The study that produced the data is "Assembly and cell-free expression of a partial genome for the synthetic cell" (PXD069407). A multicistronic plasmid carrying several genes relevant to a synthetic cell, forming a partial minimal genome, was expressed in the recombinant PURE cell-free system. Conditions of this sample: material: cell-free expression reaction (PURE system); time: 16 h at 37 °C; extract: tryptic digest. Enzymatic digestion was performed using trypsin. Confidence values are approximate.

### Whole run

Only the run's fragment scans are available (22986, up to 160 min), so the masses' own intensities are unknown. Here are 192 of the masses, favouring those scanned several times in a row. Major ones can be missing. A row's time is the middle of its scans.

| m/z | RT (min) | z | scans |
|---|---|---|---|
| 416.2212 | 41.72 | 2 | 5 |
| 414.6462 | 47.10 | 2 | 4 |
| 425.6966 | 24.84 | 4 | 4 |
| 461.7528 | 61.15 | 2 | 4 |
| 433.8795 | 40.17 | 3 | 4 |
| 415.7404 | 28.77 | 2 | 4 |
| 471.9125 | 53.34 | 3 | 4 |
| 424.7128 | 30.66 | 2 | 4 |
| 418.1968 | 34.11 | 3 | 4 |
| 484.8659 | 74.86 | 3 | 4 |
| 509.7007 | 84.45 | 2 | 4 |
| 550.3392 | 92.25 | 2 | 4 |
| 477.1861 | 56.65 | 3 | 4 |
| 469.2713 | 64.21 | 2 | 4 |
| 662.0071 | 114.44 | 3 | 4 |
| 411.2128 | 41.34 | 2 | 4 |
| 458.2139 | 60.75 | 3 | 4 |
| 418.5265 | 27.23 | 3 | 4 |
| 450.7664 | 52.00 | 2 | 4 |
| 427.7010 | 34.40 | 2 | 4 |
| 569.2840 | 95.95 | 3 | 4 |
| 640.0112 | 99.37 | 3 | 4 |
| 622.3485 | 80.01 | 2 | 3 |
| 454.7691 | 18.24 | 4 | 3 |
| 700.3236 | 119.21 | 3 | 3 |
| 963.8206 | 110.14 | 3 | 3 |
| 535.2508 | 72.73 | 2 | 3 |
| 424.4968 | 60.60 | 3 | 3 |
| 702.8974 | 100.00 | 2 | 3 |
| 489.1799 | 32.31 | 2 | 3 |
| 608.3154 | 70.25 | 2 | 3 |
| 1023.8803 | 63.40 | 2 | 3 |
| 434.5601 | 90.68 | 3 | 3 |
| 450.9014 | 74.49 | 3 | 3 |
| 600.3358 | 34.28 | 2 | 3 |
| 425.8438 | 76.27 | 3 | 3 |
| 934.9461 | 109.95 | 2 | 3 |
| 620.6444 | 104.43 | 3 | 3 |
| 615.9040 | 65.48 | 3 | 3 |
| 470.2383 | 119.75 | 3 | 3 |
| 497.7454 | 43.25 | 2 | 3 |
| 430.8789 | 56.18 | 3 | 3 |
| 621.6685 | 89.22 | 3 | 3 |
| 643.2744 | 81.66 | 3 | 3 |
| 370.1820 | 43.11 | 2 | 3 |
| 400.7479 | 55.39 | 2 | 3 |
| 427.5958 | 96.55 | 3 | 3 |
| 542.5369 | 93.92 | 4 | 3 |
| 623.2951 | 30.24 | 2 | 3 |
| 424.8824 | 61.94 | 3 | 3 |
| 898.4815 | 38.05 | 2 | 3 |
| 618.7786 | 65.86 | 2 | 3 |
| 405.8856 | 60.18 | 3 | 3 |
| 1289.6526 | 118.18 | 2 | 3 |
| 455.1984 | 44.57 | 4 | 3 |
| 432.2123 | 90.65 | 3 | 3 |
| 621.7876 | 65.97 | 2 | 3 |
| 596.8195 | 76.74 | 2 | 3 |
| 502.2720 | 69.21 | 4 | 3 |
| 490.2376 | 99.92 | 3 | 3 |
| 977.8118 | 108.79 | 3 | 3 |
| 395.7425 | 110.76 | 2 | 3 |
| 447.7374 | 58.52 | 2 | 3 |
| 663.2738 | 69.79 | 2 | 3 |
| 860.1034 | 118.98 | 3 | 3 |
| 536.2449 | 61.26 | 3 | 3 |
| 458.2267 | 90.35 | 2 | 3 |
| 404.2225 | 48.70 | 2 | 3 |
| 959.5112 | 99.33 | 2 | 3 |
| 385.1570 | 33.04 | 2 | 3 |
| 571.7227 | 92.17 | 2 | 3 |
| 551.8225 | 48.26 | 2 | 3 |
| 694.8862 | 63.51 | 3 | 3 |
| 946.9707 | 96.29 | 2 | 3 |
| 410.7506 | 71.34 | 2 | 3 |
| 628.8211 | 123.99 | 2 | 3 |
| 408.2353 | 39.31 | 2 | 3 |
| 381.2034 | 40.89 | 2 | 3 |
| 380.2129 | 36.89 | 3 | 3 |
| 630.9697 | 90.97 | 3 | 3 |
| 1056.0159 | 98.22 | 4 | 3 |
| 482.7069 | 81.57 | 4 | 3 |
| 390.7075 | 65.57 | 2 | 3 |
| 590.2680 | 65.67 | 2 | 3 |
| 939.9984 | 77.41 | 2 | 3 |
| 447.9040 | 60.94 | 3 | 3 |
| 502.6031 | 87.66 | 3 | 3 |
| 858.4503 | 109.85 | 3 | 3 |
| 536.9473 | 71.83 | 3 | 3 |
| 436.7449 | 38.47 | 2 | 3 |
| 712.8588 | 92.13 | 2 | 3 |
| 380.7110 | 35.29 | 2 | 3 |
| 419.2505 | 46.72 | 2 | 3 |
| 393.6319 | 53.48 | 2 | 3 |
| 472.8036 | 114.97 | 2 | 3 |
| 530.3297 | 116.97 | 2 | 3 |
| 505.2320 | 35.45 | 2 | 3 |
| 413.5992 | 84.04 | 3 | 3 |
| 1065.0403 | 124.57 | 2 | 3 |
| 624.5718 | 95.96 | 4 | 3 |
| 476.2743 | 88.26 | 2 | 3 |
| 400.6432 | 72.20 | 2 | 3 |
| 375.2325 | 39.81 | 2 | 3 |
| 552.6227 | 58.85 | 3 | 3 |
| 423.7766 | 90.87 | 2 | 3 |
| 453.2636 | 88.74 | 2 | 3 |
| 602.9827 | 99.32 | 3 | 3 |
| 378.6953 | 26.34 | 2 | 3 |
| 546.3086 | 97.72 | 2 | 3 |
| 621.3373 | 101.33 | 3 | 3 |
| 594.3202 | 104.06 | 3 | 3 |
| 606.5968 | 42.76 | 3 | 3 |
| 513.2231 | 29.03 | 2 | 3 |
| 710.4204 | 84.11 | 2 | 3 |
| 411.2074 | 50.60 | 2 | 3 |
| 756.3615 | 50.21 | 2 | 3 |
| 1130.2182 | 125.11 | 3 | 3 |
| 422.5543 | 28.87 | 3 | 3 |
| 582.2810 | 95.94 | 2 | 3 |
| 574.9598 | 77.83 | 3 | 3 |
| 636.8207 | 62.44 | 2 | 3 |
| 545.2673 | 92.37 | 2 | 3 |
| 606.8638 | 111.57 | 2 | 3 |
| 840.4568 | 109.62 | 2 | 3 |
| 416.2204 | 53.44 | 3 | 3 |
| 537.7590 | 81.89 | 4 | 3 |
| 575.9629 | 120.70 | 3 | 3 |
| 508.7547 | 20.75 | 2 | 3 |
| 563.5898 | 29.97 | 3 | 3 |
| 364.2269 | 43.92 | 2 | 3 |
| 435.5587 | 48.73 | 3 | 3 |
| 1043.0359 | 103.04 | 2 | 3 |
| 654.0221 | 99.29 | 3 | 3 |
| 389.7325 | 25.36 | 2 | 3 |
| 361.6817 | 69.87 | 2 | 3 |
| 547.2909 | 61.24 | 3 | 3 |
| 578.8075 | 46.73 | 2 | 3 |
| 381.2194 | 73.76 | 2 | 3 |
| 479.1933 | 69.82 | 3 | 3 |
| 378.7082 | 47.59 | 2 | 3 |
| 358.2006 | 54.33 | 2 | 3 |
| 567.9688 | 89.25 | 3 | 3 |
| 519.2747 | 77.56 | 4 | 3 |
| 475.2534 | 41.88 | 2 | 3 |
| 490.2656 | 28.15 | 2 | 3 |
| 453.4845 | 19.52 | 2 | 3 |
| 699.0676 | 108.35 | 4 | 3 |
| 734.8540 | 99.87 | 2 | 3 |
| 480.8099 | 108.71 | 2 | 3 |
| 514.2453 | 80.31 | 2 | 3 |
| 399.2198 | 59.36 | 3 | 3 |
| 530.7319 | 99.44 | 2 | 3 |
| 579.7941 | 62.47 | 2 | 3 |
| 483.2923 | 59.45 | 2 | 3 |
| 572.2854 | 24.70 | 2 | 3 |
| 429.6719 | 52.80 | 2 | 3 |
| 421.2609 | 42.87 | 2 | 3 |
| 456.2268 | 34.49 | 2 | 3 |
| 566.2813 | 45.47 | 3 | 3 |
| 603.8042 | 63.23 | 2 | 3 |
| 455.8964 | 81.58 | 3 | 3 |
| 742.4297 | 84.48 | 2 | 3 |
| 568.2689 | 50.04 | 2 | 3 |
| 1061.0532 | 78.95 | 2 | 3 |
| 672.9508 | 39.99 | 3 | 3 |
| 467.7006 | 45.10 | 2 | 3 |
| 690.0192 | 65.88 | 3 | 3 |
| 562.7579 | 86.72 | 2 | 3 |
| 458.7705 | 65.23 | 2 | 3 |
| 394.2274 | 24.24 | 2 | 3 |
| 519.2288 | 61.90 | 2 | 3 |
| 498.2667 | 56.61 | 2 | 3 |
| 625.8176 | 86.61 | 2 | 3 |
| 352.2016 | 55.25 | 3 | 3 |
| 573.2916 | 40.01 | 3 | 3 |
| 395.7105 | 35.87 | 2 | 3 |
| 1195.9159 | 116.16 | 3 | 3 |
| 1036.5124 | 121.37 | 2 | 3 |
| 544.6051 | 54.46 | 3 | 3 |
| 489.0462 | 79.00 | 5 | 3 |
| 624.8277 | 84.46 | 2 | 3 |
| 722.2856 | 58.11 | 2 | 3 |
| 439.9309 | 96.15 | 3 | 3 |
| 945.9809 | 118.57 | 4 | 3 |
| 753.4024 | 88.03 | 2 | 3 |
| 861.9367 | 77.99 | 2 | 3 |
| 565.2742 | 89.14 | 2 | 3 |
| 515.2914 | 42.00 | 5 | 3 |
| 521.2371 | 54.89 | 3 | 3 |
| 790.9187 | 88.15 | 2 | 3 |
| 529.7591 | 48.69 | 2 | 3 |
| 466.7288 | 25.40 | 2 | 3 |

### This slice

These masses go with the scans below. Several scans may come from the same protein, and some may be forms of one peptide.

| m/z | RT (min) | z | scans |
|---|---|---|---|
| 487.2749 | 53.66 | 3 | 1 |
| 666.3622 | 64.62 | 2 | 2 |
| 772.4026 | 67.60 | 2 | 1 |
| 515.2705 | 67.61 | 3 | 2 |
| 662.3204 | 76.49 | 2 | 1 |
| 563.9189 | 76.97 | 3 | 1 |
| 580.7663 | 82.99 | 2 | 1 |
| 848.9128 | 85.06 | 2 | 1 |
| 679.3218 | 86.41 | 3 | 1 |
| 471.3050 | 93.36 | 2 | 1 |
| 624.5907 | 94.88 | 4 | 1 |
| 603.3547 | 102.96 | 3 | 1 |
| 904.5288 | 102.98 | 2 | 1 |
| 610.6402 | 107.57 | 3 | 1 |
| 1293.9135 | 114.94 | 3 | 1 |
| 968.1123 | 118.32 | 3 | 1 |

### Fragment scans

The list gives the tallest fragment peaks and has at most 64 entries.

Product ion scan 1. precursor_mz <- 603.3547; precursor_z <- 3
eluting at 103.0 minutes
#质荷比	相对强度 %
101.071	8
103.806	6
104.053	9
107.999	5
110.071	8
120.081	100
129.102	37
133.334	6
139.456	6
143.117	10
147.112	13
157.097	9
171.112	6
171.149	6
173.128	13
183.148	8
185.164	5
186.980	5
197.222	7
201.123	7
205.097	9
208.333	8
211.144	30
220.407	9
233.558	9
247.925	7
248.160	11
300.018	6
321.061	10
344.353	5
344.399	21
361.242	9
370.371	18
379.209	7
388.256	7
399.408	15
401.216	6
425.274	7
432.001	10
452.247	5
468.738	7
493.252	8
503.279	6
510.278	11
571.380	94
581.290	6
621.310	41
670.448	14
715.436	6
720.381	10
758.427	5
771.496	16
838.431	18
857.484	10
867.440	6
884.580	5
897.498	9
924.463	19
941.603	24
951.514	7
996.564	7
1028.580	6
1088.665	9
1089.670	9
Fragment matches: 147.112 -> y1 +K | 248.160 -> y2 +T | 361.242 -> y3 +I | 571.380 -> y5 +PL | 670.448 -> y6 +V | 771.496 -> y7 +T | 884.580 -> y8 +L | 941.603 -> y9 +G | 1088.665 -> y10 +F | 379.209 -> b3 +LHQ | 493.252 -> b4 +N | 621.310 -> b5 +Q | 720.381 -> b6 +V | 867.440 -> b7 +F | 924.463 -> b8 +G | 129.102 -> y1-H2O | 510.278 -> b9-H2O++ | 143.117 -> int GL-CO | 171.112 -> int GL | 173.128 -> int TV-CO | 183.148 -> int PL-CO | 201.123 -> int TV | 205.097 -> int FG | 211.144 -> int PL | 425.274 -> int PLIT | 101.071 -> Q immonium | 110.071 -> H immonium | 120.081 -> F immonium | 1089.670 -> y10 M+1
Candidate peptides:
* LHQNQVFGLTVPLITK (firm)
Protein: Tyrosine--tRNA ligase (tyrS, P0AGK0, Escherichia coli)
Probable co-eluting peptide: GVVVAIDKDVVLVDAGLK/3 at m/z 604.03, with 157.097 -> b2 | 388.256 -> y4 | 503.279 -> y5 | 715.436 -> y7 | 897.498 -> b9 | 996.564 -> b10

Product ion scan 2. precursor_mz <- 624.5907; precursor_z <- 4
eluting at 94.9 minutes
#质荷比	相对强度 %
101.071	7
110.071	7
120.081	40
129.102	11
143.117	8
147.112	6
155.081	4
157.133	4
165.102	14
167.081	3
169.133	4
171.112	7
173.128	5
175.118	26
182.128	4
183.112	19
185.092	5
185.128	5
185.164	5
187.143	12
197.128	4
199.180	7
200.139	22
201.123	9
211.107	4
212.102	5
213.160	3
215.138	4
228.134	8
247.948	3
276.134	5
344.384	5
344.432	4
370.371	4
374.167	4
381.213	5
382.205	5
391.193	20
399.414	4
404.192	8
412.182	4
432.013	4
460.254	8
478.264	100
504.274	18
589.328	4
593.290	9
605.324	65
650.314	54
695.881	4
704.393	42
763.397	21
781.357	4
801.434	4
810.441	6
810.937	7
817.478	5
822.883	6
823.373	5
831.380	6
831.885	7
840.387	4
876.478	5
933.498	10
Fragment matches: 147.112 -> y1 +K | 381.213 -> y3 +SF | 478.264 -> y4 +P | 593.290 -> y5 +D | 650.314 -> y6 +G | 763.397 -> y7 +I | 382.205 -> y7++ | 876.478 -> y8 +L | 933.498 -> y9 +G | 801.434 -> y17++ | 276.134 -> b2 +FQ | 404.192 -> b3 +Q | 589.328 -> b11++ | 695.881 -> b14++ +VGG | 810.441 -> b17++ +ATG | 129.102 -> y1-H2O | 460.254 -> y4-H2O | 143.117 -> int VA-CO | 157.133 -> int AL-CO | 167.081 -> int PS-H2O | 169.133 -> int PV-CO | 171.112 -> int VA | 185.092 -> int PS | 185.128 -> int AL | 185.164 -> int LV-CO | 197.128 -> int PV | 213.160 -> int LV | 101.071 -> Q immonium | 110.071 -> H immonium | 120.081 -> F immonium | 810.937 -> b17++ M+1
Candidate peptides:
* FQQAGHKPVALVGGATGLIGDPSFK (firm)
Protein: Tyrosine--tRNA ligase (tyrS, P0AGK0, Escherichia coli)
Probable co-eluting peptide: QVSDGVAHIHASFNNTIVTITDR/4 at m/z 624.57, with 175.118 -> y1 | 228.134 -> b2 | 391.193 -> y3 | 504.274 -> y4 | 605.324 -> y5 | 704.393 -> y6 | 817.478 -> y7

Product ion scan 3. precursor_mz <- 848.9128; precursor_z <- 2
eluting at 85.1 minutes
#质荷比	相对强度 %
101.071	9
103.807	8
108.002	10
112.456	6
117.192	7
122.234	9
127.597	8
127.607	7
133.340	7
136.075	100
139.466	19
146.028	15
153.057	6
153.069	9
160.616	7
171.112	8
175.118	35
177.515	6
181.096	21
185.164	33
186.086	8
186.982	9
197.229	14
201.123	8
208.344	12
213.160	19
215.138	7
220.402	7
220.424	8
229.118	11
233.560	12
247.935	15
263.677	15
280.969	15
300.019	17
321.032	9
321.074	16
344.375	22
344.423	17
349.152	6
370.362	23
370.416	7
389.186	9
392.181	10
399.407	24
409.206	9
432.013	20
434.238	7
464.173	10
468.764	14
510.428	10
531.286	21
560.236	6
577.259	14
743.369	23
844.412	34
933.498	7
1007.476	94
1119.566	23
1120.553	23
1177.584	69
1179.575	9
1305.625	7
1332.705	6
Fragment matches: 175.118 -> y1 +R | 531.286 -> y4 +QVE | 743.369 -> y6 +PD | 844.412 -> y7 +T | 1007.476 -> y8 +Y | 1120.553 -> y9 +I | 1177.584 -> y10 +G | 1305.625 -> y11 +Q | 229.118 -> b2 +LD | 392.181 -> b3 +Y | 577.259 -> b5 +QG | 560.236 -> b5-NH3 | 201.123 -> a2 | 171.112 -> int GI | 186.086 -> int QG | 349.152 -> int YQG | 464.173 -> int DYQG | 101.071 -> Q immonium | 136.075 -> Y immonium
Candidate peptides:
* LDYQGIYTPDQVER (firm)
Protein: Large ribosomal RNA subunit accumulation protein YceD (yceD, P0AB30, Escherichia coli)

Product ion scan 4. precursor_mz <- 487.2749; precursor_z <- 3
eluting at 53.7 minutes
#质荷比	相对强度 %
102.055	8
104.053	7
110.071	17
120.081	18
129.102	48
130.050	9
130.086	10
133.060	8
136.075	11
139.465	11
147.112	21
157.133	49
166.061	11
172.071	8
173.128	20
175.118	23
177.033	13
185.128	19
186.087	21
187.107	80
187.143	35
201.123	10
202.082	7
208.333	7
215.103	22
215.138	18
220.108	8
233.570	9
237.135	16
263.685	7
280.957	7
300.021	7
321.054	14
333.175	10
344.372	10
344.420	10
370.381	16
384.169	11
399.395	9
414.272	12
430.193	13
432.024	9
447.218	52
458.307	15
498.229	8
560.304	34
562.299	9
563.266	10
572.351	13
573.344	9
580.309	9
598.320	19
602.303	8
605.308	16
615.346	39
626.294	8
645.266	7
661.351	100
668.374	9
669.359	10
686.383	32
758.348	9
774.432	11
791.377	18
Fragment matches: 147.112 -> y1 +K | 333.175 -> y3 +GE | 447.218 -> y4 +N | 560.304 -> y5 +I | 661.351 -> y6 +T | 774.432 -> y7 +I | 414.272 -> b4 | 615.346 -> b6 +SN | 686.383 -> b7 +A | 129.102 -> y1-H2O | 130.086 -> y1-NH3 | 430.193 -> y4-NH3 | 598.320 -> b6-NH3 | 668.374 -> b7-H2O | 669.359 -> b7-NH3 | 102.055 -> E immonium
Candidate peptides:
* KTIASNAITINGEK (firm)
Protein: Tyrosine--tRNA ligase (tyrS, P0AGK0, Escherichia coli)

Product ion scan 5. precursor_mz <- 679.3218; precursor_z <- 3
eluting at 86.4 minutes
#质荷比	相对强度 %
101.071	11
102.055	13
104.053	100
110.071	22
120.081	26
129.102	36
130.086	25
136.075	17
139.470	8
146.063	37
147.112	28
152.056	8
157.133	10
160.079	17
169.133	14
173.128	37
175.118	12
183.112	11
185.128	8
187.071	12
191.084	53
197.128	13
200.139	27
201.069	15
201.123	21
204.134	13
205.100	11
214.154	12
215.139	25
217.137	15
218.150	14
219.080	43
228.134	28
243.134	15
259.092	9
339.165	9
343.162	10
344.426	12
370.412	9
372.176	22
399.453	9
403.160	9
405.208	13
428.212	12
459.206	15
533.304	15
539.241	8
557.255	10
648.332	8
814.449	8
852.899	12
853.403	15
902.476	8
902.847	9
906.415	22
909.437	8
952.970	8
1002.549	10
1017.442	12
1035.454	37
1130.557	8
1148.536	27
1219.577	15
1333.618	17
Fragment matches: 147.112 -> y1 +K | 204.134 -> y2 +G | 405.208 -> y4 +NS | 533.304 -> y5 +K | 648.332 -> y6 +D | 906.415 -> y8 +EE | 1035.454 -> y9 +E | 1148.536 -> y10 +L | 1219.577 -> y11 +A | 1333.618 -> y12 +N | 852.899 -> y15++ +EEI | 909.437 -> y16++ +I | 952.970 -> y17++ +S | 219.080 -> b2 +MS | 129.102 -> y1-H2O | 130.086 -> y1-NH3 | 1017.442 -> y9-H2O | 201.069 -> b2-H2O | 191.084 -> a2 | 157.133 -> int AL-CO | 173.128 -> int SI-CO | 183.112 -> int SI-H2O | 185.128 -> int AL | 200.139 -> int IN-CO | 201.123 -> int SI | 215.139 -> int IE-CO | 228.134 -> int IN | 243.134 -> int IE | 259.092 -> int EE | 372.176 -> int IEE | 428.212 -> int EINA | 459.206 -> int SIEE | 102.055 -> E immonium | 104.053 -> M immonium | 853.403 -> y15++ M+1
Candidate peptides:
* MSIEEINALEEEDKNSGK (firm)
Protein: Tyrosine--tRNA ligase (tyrS, P0AGK0, Escherichia coli)

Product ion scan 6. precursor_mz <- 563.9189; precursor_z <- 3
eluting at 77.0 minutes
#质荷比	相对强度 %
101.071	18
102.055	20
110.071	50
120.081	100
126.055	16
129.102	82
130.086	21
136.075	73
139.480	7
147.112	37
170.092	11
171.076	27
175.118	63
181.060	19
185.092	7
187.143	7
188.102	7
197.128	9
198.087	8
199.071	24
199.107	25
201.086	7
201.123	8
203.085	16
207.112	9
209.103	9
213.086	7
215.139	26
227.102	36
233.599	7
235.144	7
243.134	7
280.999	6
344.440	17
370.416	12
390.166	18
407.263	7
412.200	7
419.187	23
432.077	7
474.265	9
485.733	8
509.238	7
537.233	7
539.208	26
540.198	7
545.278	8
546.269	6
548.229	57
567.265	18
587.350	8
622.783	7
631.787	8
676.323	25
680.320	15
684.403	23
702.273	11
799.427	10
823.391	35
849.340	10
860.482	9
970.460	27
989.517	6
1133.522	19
Fragment matches: 175.118 -> y1 +R | 419.187 -> y3 +ED | 548.229 -> y4 +E | 676.323 -> y5 +K | 823.391 -> y6 +F | 412.200 -> y6++ | 970.460 -> y7 +F | 485.733 -> y7++ | 1133.522 -> y8 +Y | 567.265 -> y8++ | 631.787 -> y9++ +E | 622.783 -> y9-H2O++ | 198.087 -> b2-H2O | 199.071 -> b2-NH3 | 539.208 -> b5-H2O | 702.273 -> b6-H2O | 849.340 -> b7-H2O | 101.071 -> a1 | 188.102 -> a2 | 185.092 -> int DP-CO | 199.107 -> int PE-CO | 213.086 -> int DP | 227.102 -> int PE | 390.166 -> int PEY | 537.233 -> int PEYF | 102.055 -> E immonium | 120.081 -> F immonium | 136.075 -> Y immonium
Candidate peptides:
* QSDPEYFFKEEDR (firm)
Protein: Tyrosine--tRNA ligase (tyrS, P0AGK0, Escherichia coli)

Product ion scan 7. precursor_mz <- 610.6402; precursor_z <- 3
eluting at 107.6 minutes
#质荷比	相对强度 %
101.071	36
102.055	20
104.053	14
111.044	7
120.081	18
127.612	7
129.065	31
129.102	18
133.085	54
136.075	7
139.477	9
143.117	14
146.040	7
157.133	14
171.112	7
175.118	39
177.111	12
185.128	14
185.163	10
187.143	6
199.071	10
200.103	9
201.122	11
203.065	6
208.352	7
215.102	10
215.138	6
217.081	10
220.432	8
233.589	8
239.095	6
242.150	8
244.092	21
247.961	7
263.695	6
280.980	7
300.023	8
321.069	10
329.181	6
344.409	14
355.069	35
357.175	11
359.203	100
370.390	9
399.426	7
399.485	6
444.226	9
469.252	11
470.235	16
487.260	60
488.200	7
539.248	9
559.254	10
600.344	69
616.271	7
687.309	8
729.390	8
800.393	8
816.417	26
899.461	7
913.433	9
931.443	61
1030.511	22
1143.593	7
Fragment matches: 175.118 -> y1 +R | 359.203 -> y3 +PS | 487.260 -> y4 +Q | 600.344 -> y5 +L | 729.390 -> y6 +E | 816.417 -> y7 +S | 931.443 -> y8 +D | 1030.511 -> y9 +V | 1143.593 -> y10 +L | 129.065 -> b2 +GA | 244.092 -> b3 +D | 357.175 -> b4 +L | 616.271 -> b6 +MQ | 687.309 -> b7 +A | 800.393 -> b8 +L | 899.461 -> b9 +V | 469.252 -> y4-H2O | 470.235 -> y4-NH3 | 913.433 -> y8-H2O | 101.071 -> a2 | 329.181 -> a4 | 157.133 -> int AL-CO | 185.128 -> int AL | 199.071 -> int SE-H2O | 200.103 -> int QA | 203.065 -> int DS | 215.102 -> int VD | 217.081 -> int SE | 242.150 -> int LQ | 444.226 -> int LMQA | 102.055 -> E immonium | 104.053 -> M immonium
Candidate peptides:
* GADLMQALVDSELQPSR (firm)
Protein: Tyrosine--tRNA ligase (tyrS, P0AGK0, Escherichia coli)

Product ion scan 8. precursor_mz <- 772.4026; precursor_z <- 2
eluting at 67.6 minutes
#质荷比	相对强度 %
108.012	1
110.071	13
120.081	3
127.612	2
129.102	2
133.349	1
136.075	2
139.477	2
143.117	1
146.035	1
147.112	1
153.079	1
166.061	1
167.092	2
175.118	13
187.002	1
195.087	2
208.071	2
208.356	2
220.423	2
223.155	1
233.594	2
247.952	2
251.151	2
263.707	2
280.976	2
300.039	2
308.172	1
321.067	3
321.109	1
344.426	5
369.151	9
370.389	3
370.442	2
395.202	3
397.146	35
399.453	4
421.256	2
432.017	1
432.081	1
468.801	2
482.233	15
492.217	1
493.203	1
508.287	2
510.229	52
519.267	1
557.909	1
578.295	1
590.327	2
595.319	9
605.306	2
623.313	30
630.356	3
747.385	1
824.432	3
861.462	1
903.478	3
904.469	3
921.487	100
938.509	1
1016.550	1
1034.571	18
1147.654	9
Fragment matches: 175.118 -> y1 +R | 630.356 -> y6 | 824.432 -> y8 +GH | 921.487 -> y9 +P | 1034.571 -> y10 +I | 1147.654 -> y11 +L | 397.146 -> b4 | 510.229 -> b5 +L | 623.313 -> b6 +I | 903.478 -> y9-H2O | 904.469 -> y9-NH3 | 492.217 -> b5-H2O | 605.306 -> b6-H2O | 369.151 -> a4 | 482.233 -> a5 | 595.319 -> a6 | 167.092 -> int GH-CO | 195.087 -> int GH | 223.155 -> int HL-CO | 251.151 -> int HL | 308.172 -> int GHL | 395.202 -> int SGHL | 421.256 -> int GHLI | 519.267 -> int PGHGGI | 110.071 -> H immonium
Candidate peptides:
* DSGHLIPGHGGILDR (good)
Protein: Phosphatidate cytidylyltransferase (cdsA, P0ABG2, Escherichia coli)

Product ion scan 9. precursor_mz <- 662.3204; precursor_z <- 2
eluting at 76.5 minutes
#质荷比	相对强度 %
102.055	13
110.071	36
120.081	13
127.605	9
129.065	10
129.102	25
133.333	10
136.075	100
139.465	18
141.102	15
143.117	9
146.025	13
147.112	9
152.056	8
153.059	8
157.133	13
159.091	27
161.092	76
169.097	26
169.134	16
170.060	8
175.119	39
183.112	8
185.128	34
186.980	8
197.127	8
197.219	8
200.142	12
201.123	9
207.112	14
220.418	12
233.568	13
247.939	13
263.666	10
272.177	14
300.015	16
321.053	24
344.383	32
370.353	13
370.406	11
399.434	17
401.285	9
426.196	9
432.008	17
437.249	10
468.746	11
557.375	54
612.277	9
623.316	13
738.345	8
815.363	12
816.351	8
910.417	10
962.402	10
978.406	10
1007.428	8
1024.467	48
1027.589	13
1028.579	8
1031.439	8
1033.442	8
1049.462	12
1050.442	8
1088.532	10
Fragment matches: 175.119 -> y1 +R | 437.249 -> y3 +VY | 623.316 -> y5 +AD | 738.345 -> y6 +D | 910.417 -> y8 +TA | 1024.467 -> y9 +N | 1007.428 -> y9-NH3 | 272.177 -> a2 | 136.075 -> Y immonium | 159.091 -> W immonium
Candidate peptides:
* WINTADADVYR (firm)
Protein: Tyrosine--tRNA ligase (tyrS, P0AGK0, Escherichia coli)

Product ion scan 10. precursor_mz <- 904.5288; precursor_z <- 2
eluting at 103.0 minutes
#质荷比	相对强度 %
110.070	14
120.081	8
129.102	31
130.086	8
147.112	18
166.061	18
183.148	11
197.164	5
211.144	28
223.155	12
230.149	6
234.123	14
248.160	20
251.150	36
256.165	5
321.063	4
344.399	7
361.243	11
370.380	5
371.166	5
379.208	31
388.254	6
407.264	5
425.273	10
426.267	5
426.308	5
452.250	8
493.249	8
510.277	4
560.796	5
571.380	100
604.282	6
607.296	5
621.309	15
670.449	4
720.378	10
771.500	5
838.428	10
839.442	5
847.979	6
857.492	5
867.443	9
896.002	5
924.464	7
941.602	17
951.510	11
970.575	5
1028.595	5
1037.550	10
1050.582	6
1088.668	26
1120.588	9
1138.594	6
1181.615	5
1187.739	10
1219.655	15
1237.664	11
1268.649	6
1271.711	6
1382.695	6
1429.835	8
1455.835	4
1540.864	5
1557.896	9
The same neutral mass as scan 1, in a different charge state and at about the same time. Shared peaks include that scan's y1, y2, y3, y5, y6, y7, y9 and y10.
Fragment matches: 147.112 -> y1 +K | 248.160 -> y2 +T | 361.243 -> y3 +I | 571.380 -> y5 +PL | 670.449 -> y6 +V | 771.500 -> y7 +T | 941.602 -> y9 +GL | 1088.668 -> y10 +F | 1187.739 -> y11 +V | 1429.835 -> y13 +NQ | 1557.896 -> y14 +Q | 847.979 -> y15++ +H | 251.150 -> b2 +LH | 379.208 -> b3 +Q | 493.249 -> b4 +N | 621.309 -> b5 +Q | 720.378 -> b6 +V | 867.443 -> b7 +F | 924.464 -> b8 +G | 1037.550 -> b9 +L | 1138.594 -> b10 +T | 1237.664 -> b11 +V | 129.102 -> y1-H2O | 130.086 -> y1-NH3 | 230.149 -> y2-H2O | 1540.864 -> y14-NH3 | 604.282 -> b5-NH3 | 510.277 -> b9-H2O++ | 1120.588 -> b10-H2O | 560.796 -> b10-H2O++ | 1219.655 -> b11-H2O | 223.155 -> a2 | 896.002 -> p-NH3++ | 183.148 -> int PL-CO | 211.144 -> int PL | 371.166 -> int QNQ | 425.273 -> int PLIT | 110.070 -> H immonium | 120.081 -> F immonium
Candidate peptides:
* LHQNQVFGLTVPLITK (firm)
Protein: Tyrosine--tRNA ligase (tyrS, P0AGK0, Escherichia coli)

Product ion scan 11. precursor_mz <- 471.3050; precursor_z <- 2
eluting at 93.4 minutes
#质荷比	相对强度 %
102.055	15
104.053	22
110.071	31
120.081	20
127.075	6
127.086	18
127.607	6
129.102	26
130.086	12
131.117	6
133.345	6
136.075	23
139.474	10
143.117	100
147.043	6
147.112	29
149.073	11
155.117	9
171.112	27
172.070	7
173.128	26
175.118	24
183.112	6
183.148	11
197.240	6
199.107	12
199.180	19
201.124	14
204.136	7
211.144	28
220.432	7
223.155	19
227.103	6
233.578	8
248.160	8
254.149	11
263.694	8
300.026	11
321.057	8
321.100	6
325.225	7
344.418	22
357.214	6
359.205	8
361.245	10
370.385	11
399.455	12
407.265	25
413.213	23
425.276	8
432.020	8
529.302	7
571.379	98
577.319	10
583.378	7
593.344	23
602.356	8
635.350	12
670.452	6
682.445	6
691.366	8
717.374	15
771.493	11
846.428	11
Against scan 1, this peptide measures about 866.45 Da lighter. Shared peaks include scan 1's y1, y2, y3, y5, y6 and y7.
Fragment matches: 147.112 -> y1 +K | 248.160 -> y2 +T | 361.245 -> y3 +I | 571.379 -> y5 +PL | 670.452 -> y6 +V | 771.493 -> y7 +T | 171.112 -> b2 +GL | 129.102 -> y1-H2O | 130.086 -> y1-NH3 | 254.149 -> b3-H2O | 143.117 -> a2 | 425.276 -> int PLIT
Candidate peptides:
* GLTVPLITK (firm)
Protein: Tyrosine--tRNA ligase (tyrS, P0AGK0, Escherichia coli)

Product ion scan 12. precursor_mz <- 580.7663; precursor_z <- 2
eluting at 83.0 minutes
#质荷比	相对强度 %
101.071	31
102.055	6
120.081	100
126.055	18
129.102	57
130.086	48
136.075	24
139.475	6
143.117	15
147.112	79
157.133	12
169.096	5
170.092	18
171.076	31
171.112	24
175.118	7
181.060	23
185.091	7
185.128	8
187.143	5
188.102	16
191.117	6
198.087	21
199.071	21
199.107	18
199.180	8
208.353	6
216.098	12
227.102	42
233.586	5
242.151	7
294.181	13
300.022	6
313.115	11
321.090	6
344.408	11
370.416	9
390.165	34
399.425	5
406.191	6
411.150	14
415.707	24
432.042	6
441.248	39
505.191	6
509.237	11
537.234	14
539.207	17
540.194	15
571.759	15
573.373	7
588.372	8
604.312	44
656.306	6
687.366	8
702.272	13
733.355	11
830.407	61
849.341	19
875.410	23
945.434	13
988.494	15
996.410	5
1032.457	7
Against scan 6, this peptide measures about 529.22 Da lighter. Shifted by that mass: scan 6's y5 to 147.112 (y1 here), y6 to 294.181 (y2 here), y7 to 441.248 (y3 here), y8 to 604.312 (y4 here).
Fragment matches: 147.112 -> y1 +K | 294.181 -> y2 +F | 441.248 -> y3 +F | 604.312 -> y4 +Y | 733.355 -> y5 +E | 830.407 -> y6 +P | 415.707 -> y6++ | 945.434 -> y7 +D | 1032.457 -> y8 +S | 216.098 -> b2 +QS | 129.102 -> y1-H2O | 130.086 -> y1-NH3 | 198.087 -> b2-H2O | 199.071 -> b2-NH3 | 313.115 -> b3-H2O | 411.150 -> b4-NH3 | 539.207 -> b5-H2O | 540.194 -> b5-NH3 | 702.272 -> b6-H2O | 849.341 -> b7-H2O | 996.410 -> b8-H2O | 101.071 -> a1 | 188.102 -> a2 | 571.759 -> p-H2O++ | 199.107 -> int PE-CO | 227.102 -> int PE | 390.165 -> int PEY | 505.191 -> int DPEY | 537.234 -> int PEYF | 102.055 -> E immonium | 120.081 -> F immonium | 136.075 -> Y immonium
Candidate peptides:
* QSDPEYFFK (firm)
Protein: Tyrosine--tRNA ligase (tyrS, P0AGK0, Escherichia coli)

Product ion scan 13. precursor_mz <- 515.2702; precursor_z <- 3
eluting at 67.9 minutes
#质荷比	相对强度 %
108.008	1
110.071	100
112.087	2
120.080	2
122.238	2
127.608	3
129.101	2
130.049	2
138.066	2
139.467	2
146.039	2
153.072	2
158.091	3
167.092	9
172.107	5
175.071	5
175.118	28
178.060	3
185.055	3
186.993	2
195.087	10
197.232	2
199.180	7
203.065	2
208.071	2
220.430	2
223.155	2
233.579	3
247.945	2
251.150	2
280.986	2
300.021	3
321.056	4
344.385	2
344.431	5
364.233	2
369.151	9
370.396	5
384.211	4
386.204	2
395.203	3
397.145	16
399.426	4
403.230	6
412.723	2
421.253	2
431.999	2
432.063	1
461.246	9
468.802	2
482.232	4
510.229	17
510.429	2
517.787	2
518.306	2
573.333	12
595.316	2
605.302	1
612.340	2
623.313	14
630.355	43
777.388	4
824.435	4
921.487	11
The same neutral mass as scan 8, in a different charge state and at about the same time. Recurring here: that scan's b4, b5, b6, y1, y6, y8 and y9.
Fragment matches: 175.118 -> y1 +R | 403.230 -> y3 +LD | 573.333 -> y5 +GI | 630.355 -> y6 +G | 384.211 -> y7++ +H | 824.435 -> y8 +G | 412.723 -> y8++ | 921.487 -> y9 +P | 461.246 -> y9++ | 517.787 -> y10++ +I | 203.065 -> b2 +DS | 397.145 -> b4 +GH | 510.229 -> b5 +L | 623.313 -> b6 +I | 777.388 -> b8 +PG | 158.091 -> y1-NH3 | 386.204 -> y3-NH3 | 612.340 -> y6-H2O | 185.055 -> b2-H2O | 605.302 -> b6-H2O | 175.071 -> a2 | 369.151 -> a4 | 482.232 -> a5 | 595.316 -> a6 | 167.092 -> int GH-CO | 195.087 -> int GH | 223.155 -> int HL-CO | 251.150 -> int HL | 364.233 -> int HLI | 395.203 -> int SGHL | 421.253 -> int GHLI | 110.071 -> H immonium | 112.087 -> R-NH3 immonium
Candidate peptides:
* DSGHLIPGHGGILDR (firm)
Protein: Phosphatidate cytidylyltransferase (cdsA, P0ABG2, Escherichia coli)

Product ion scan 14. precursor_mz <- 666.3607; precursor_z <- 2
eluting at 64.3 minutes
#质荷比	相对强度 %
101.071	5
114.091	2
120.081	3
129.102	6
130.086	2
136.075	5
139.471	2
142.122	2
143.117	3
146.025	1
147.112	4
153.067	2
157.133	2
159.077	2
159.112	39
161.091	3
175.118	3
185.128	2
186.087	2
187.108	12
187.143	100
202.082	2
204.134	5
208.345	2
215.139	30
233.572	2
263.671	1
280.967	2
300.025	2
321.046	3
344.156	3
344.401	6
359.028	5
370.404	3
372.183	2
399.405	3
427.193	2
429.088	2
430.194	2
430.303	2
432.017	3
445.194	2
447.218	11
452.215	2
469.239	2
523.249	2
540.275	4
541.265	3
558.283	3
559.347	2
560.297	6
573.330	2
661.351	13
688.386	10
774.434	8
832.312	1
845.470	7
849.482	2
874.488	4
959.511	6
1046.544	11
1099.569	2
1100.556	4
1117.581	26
Against scan 4, the neutral mass is about 128.10 Da lighter. The peaks in common include that scan's y1, y4, y5, y6 and y7. Moved by the same mass: scan 4's b7 to 558.283 (b6 here).
Fragment matches: 147.112 -> y1 +K | 447.218 -> y4 +NGE | 560.297 -> y5 +I | 661.351 -> y6 +T | 774.434 -> y7 +I | 845.470 -> y8 +A | 959.511 -> y9 +N | 1046.544 -> y10 +S | 1117.581 -> y11 +A | 215.139 -> b2 +TI | 558.283 -> b6 | 129.102 -> y1-H2O | 130.086 -> y1-NH3 | 430.194 -> y4-NH3 | 1099.569 -> y11-H2O | 1100.556 -> y11-NH3 | 469.239 -> b5-H2O | 540.275 -> b6-H2O | 541.265 -> b6-NH3 | 187.143 -> a2 | 157.133 -> int IA-CO | 159.077 -> int AS | 185.128 -> int IA | 186.087 -> int NA | 202.082 -> int SN | 344.156 -> int ASNA
Candidate peptides:
* TIASNAITINGEK (firm)
Protein: Tyrosine--tRNA ligase (tyrS, P0AGK0, Escherichia coli)

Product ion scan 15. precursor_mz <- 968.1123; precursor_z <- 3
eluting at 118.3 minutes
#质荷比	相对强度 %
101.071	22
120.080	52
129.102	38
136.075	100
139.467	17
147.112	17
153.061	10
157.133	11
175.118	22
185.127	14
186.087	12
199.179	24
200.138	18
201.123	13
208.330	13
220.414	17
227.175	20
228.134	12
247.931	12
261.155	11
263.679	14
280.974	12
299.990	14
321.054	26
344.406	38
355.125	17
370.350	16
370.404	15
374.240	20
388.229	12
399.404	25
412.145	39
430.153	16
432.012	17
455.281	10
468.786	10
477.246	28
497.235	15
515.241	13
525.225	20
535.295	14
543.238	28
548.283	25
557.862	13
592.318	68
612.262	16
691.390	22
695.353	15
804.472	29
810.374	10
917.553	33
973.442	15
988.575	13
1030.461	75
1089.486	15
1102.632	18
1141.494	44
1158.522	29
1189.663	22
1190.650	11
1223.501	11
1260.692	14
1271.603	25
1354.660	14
Fragment matches: 147.112 -> y1 +K | 261.155 -> y2 +N | 374.240 -> y3 +L | 477.246 -> y4 +C | 548.283 -> y5 +A | 695.353 -> y6 +F | 810.374 -> y7 +D | 973.442 -> y8 +Y | 1030.461 -> y9 +G | 1158.522 -> y10 +Q | 1271.603 -> y11 +L | 430.153 -> b4 | 543.238 -> b5 +I | 129.102 -> y1-H2O | 1141.494 -> y10-NH3 | 355.125 -> b3-H2O | 412.145 -> b4-H2O | 525.225 -> b5-H2O | 612.262 -> b6-H2O | 1223.501 -> b11-H2O | 515.241 -> a5 | 186.087 -> int QG | 199.179 -> int LL-CO | 200.138 -> int NL-CO | 201.123 -> int IS | 227.175 -> int LL | 228.134 -> int NL | 101.071 -> Q immonium | 120.080 -> F immonium | 136.075 -> Y immonium
Candidate peptides:
* EDQGISFTEFSYNLLQGYDFACLNK (firm)
Protein: Tyrosine--tRNA ligase (tyrS, P0AGK0, Escherichia coli)

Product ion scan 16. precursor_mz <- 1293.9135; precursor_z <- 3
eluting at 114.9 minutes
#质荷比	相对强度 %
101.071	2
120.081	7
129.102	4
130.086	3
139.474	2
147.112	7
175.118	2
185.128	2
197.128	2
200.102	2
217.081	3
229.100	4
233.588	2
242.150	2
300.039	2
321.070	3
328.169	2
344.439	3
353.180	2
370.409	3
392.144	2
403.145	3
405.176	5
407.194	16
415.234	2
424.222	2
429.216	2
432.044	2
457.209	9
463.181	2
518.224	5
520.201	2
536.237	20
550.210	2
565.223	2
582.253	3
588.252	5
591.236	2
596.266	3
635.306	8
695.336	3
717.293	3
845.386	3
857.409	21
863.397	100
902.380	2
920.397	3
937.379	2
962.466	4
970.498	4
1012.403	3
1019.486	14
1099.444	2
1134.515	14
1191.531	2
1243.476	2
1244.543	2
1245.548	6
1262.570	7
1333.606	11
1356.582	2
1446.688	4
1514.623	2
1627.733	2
Fragment matches: 147.112 -> y1 +K | 407.194 -> y3 +ME | 536.237 -> y4 +E | 635.306 -> y5 +V | 863.397 -> y7 +PM | 962.466 -> y8 +V | 1019.486 -> y9 +G | 1134.515 -> y10 +D | 1262.570 -> y11 +Q | 1333.606 -> y12 +A | 1446.688 -> y13 +L | 1012.403 -> b6 | 1099.444 -> b7 +S | 1243.476 -> b9 +GS | 1356.582 -> b10 +L | 1627.733 -> b13 +SAL | 129.102 -> y1-H2O | 130.086 -> y1-NH3 | 518.224 -> y4-H2O | 845.386 -> y7-H2O | 1244.543 -> y11-H2O | 1245.548 -> y11-NH3 | 197.128 -> b2-H2O | 185.128 -> int AL | 200.102 -> int AQ | 217.081 -> int SE | 229.100 -> int PM | 242.150 -> int QL | 328.169 -> int VPM | 392.144 -> int DFE | 403.145 -> int SEAD | 405.176 -> int FEQ | 457.209 -> int PMVE | 463.181 -> int EADF | 520.201 -> int DFEQ | 588.252 -> int PMVEM | 717.293 -> int PMVEME | 101.071 -> Q immonium | 120.081 -> F immonium
Candidate peptides:
* ITEC(gsh)LFSGSLSALSEADFEQLAQDGVPMVEMEK (fair)
Protein: Tyrosine--tRNA ligase (tyrS, P0AGK0, Escherichia coli), if the peptide is right

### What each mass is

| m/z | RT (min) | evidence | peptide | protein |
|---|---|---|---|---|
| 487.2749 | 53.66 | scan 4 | KTIASNAITINGEK | tyrS |
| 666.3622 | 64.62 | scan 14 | TIASNAITINGEK | tyrS |
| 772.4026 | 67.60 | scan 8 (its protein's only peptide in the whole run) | DSGHLIPGHGGILDR | cdsA (rests on one peptide) |
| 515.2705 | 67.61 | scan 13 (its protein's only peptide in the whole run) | DSGHLIPGHGGILDR | cdsA (rests on one peptide) |
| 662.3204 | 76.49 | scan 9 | WINTADADVYR | tyrS |
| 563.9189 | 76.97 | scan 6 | QSDPEYFFKEEDR | tyrS |
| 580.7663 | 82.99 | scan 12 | QSDPEYFFK | tyrS |
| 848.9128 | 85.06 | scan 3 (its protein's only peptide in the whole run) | LDYQGIYTPDQVER | yceD (rests on one peptide) |
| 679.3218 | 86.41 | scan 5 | MSIEEINALEEEDKNSGK | tyrS |
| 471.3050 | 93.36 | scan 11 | GLTVPLITK | tyrS |
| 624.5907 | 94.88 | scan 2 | FQQAGHKPVALVGGATGLIGDPSFK | tyrS |
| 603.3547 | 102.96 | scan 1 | LHQNQVFGLTVPLITK | tyrS |
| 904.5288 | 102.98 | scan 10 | LHQNQVFGLTVPLITK | tyrS |
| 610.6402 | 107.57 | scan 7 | GADLMQALVDSELQPSR | tyrS |
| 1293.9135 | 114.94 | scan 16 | ITEC(gsh)LFSGSLSALSEADFEQLAQDGVPMVEMEK (uncertain) | tyrS, if the peptide is right |
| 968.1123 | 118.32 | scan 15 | EDQGISFTEFSYNLLQGYDFACLNK | tyrS |

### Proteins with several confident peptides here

- Scans 1, 2, 4, 5, 6, 7, 9, 10, 11, 12, 14 and 15: 11 peptides of Tyrosine--tRNA ligase (tyrS, P0AGK0, Escherichia coli). These scans cover residues 61-85, 164-188, 215-230, 260-270, 278-295, 356-372 and 377-403 of its 424 residues. Scan 16 may belong here too.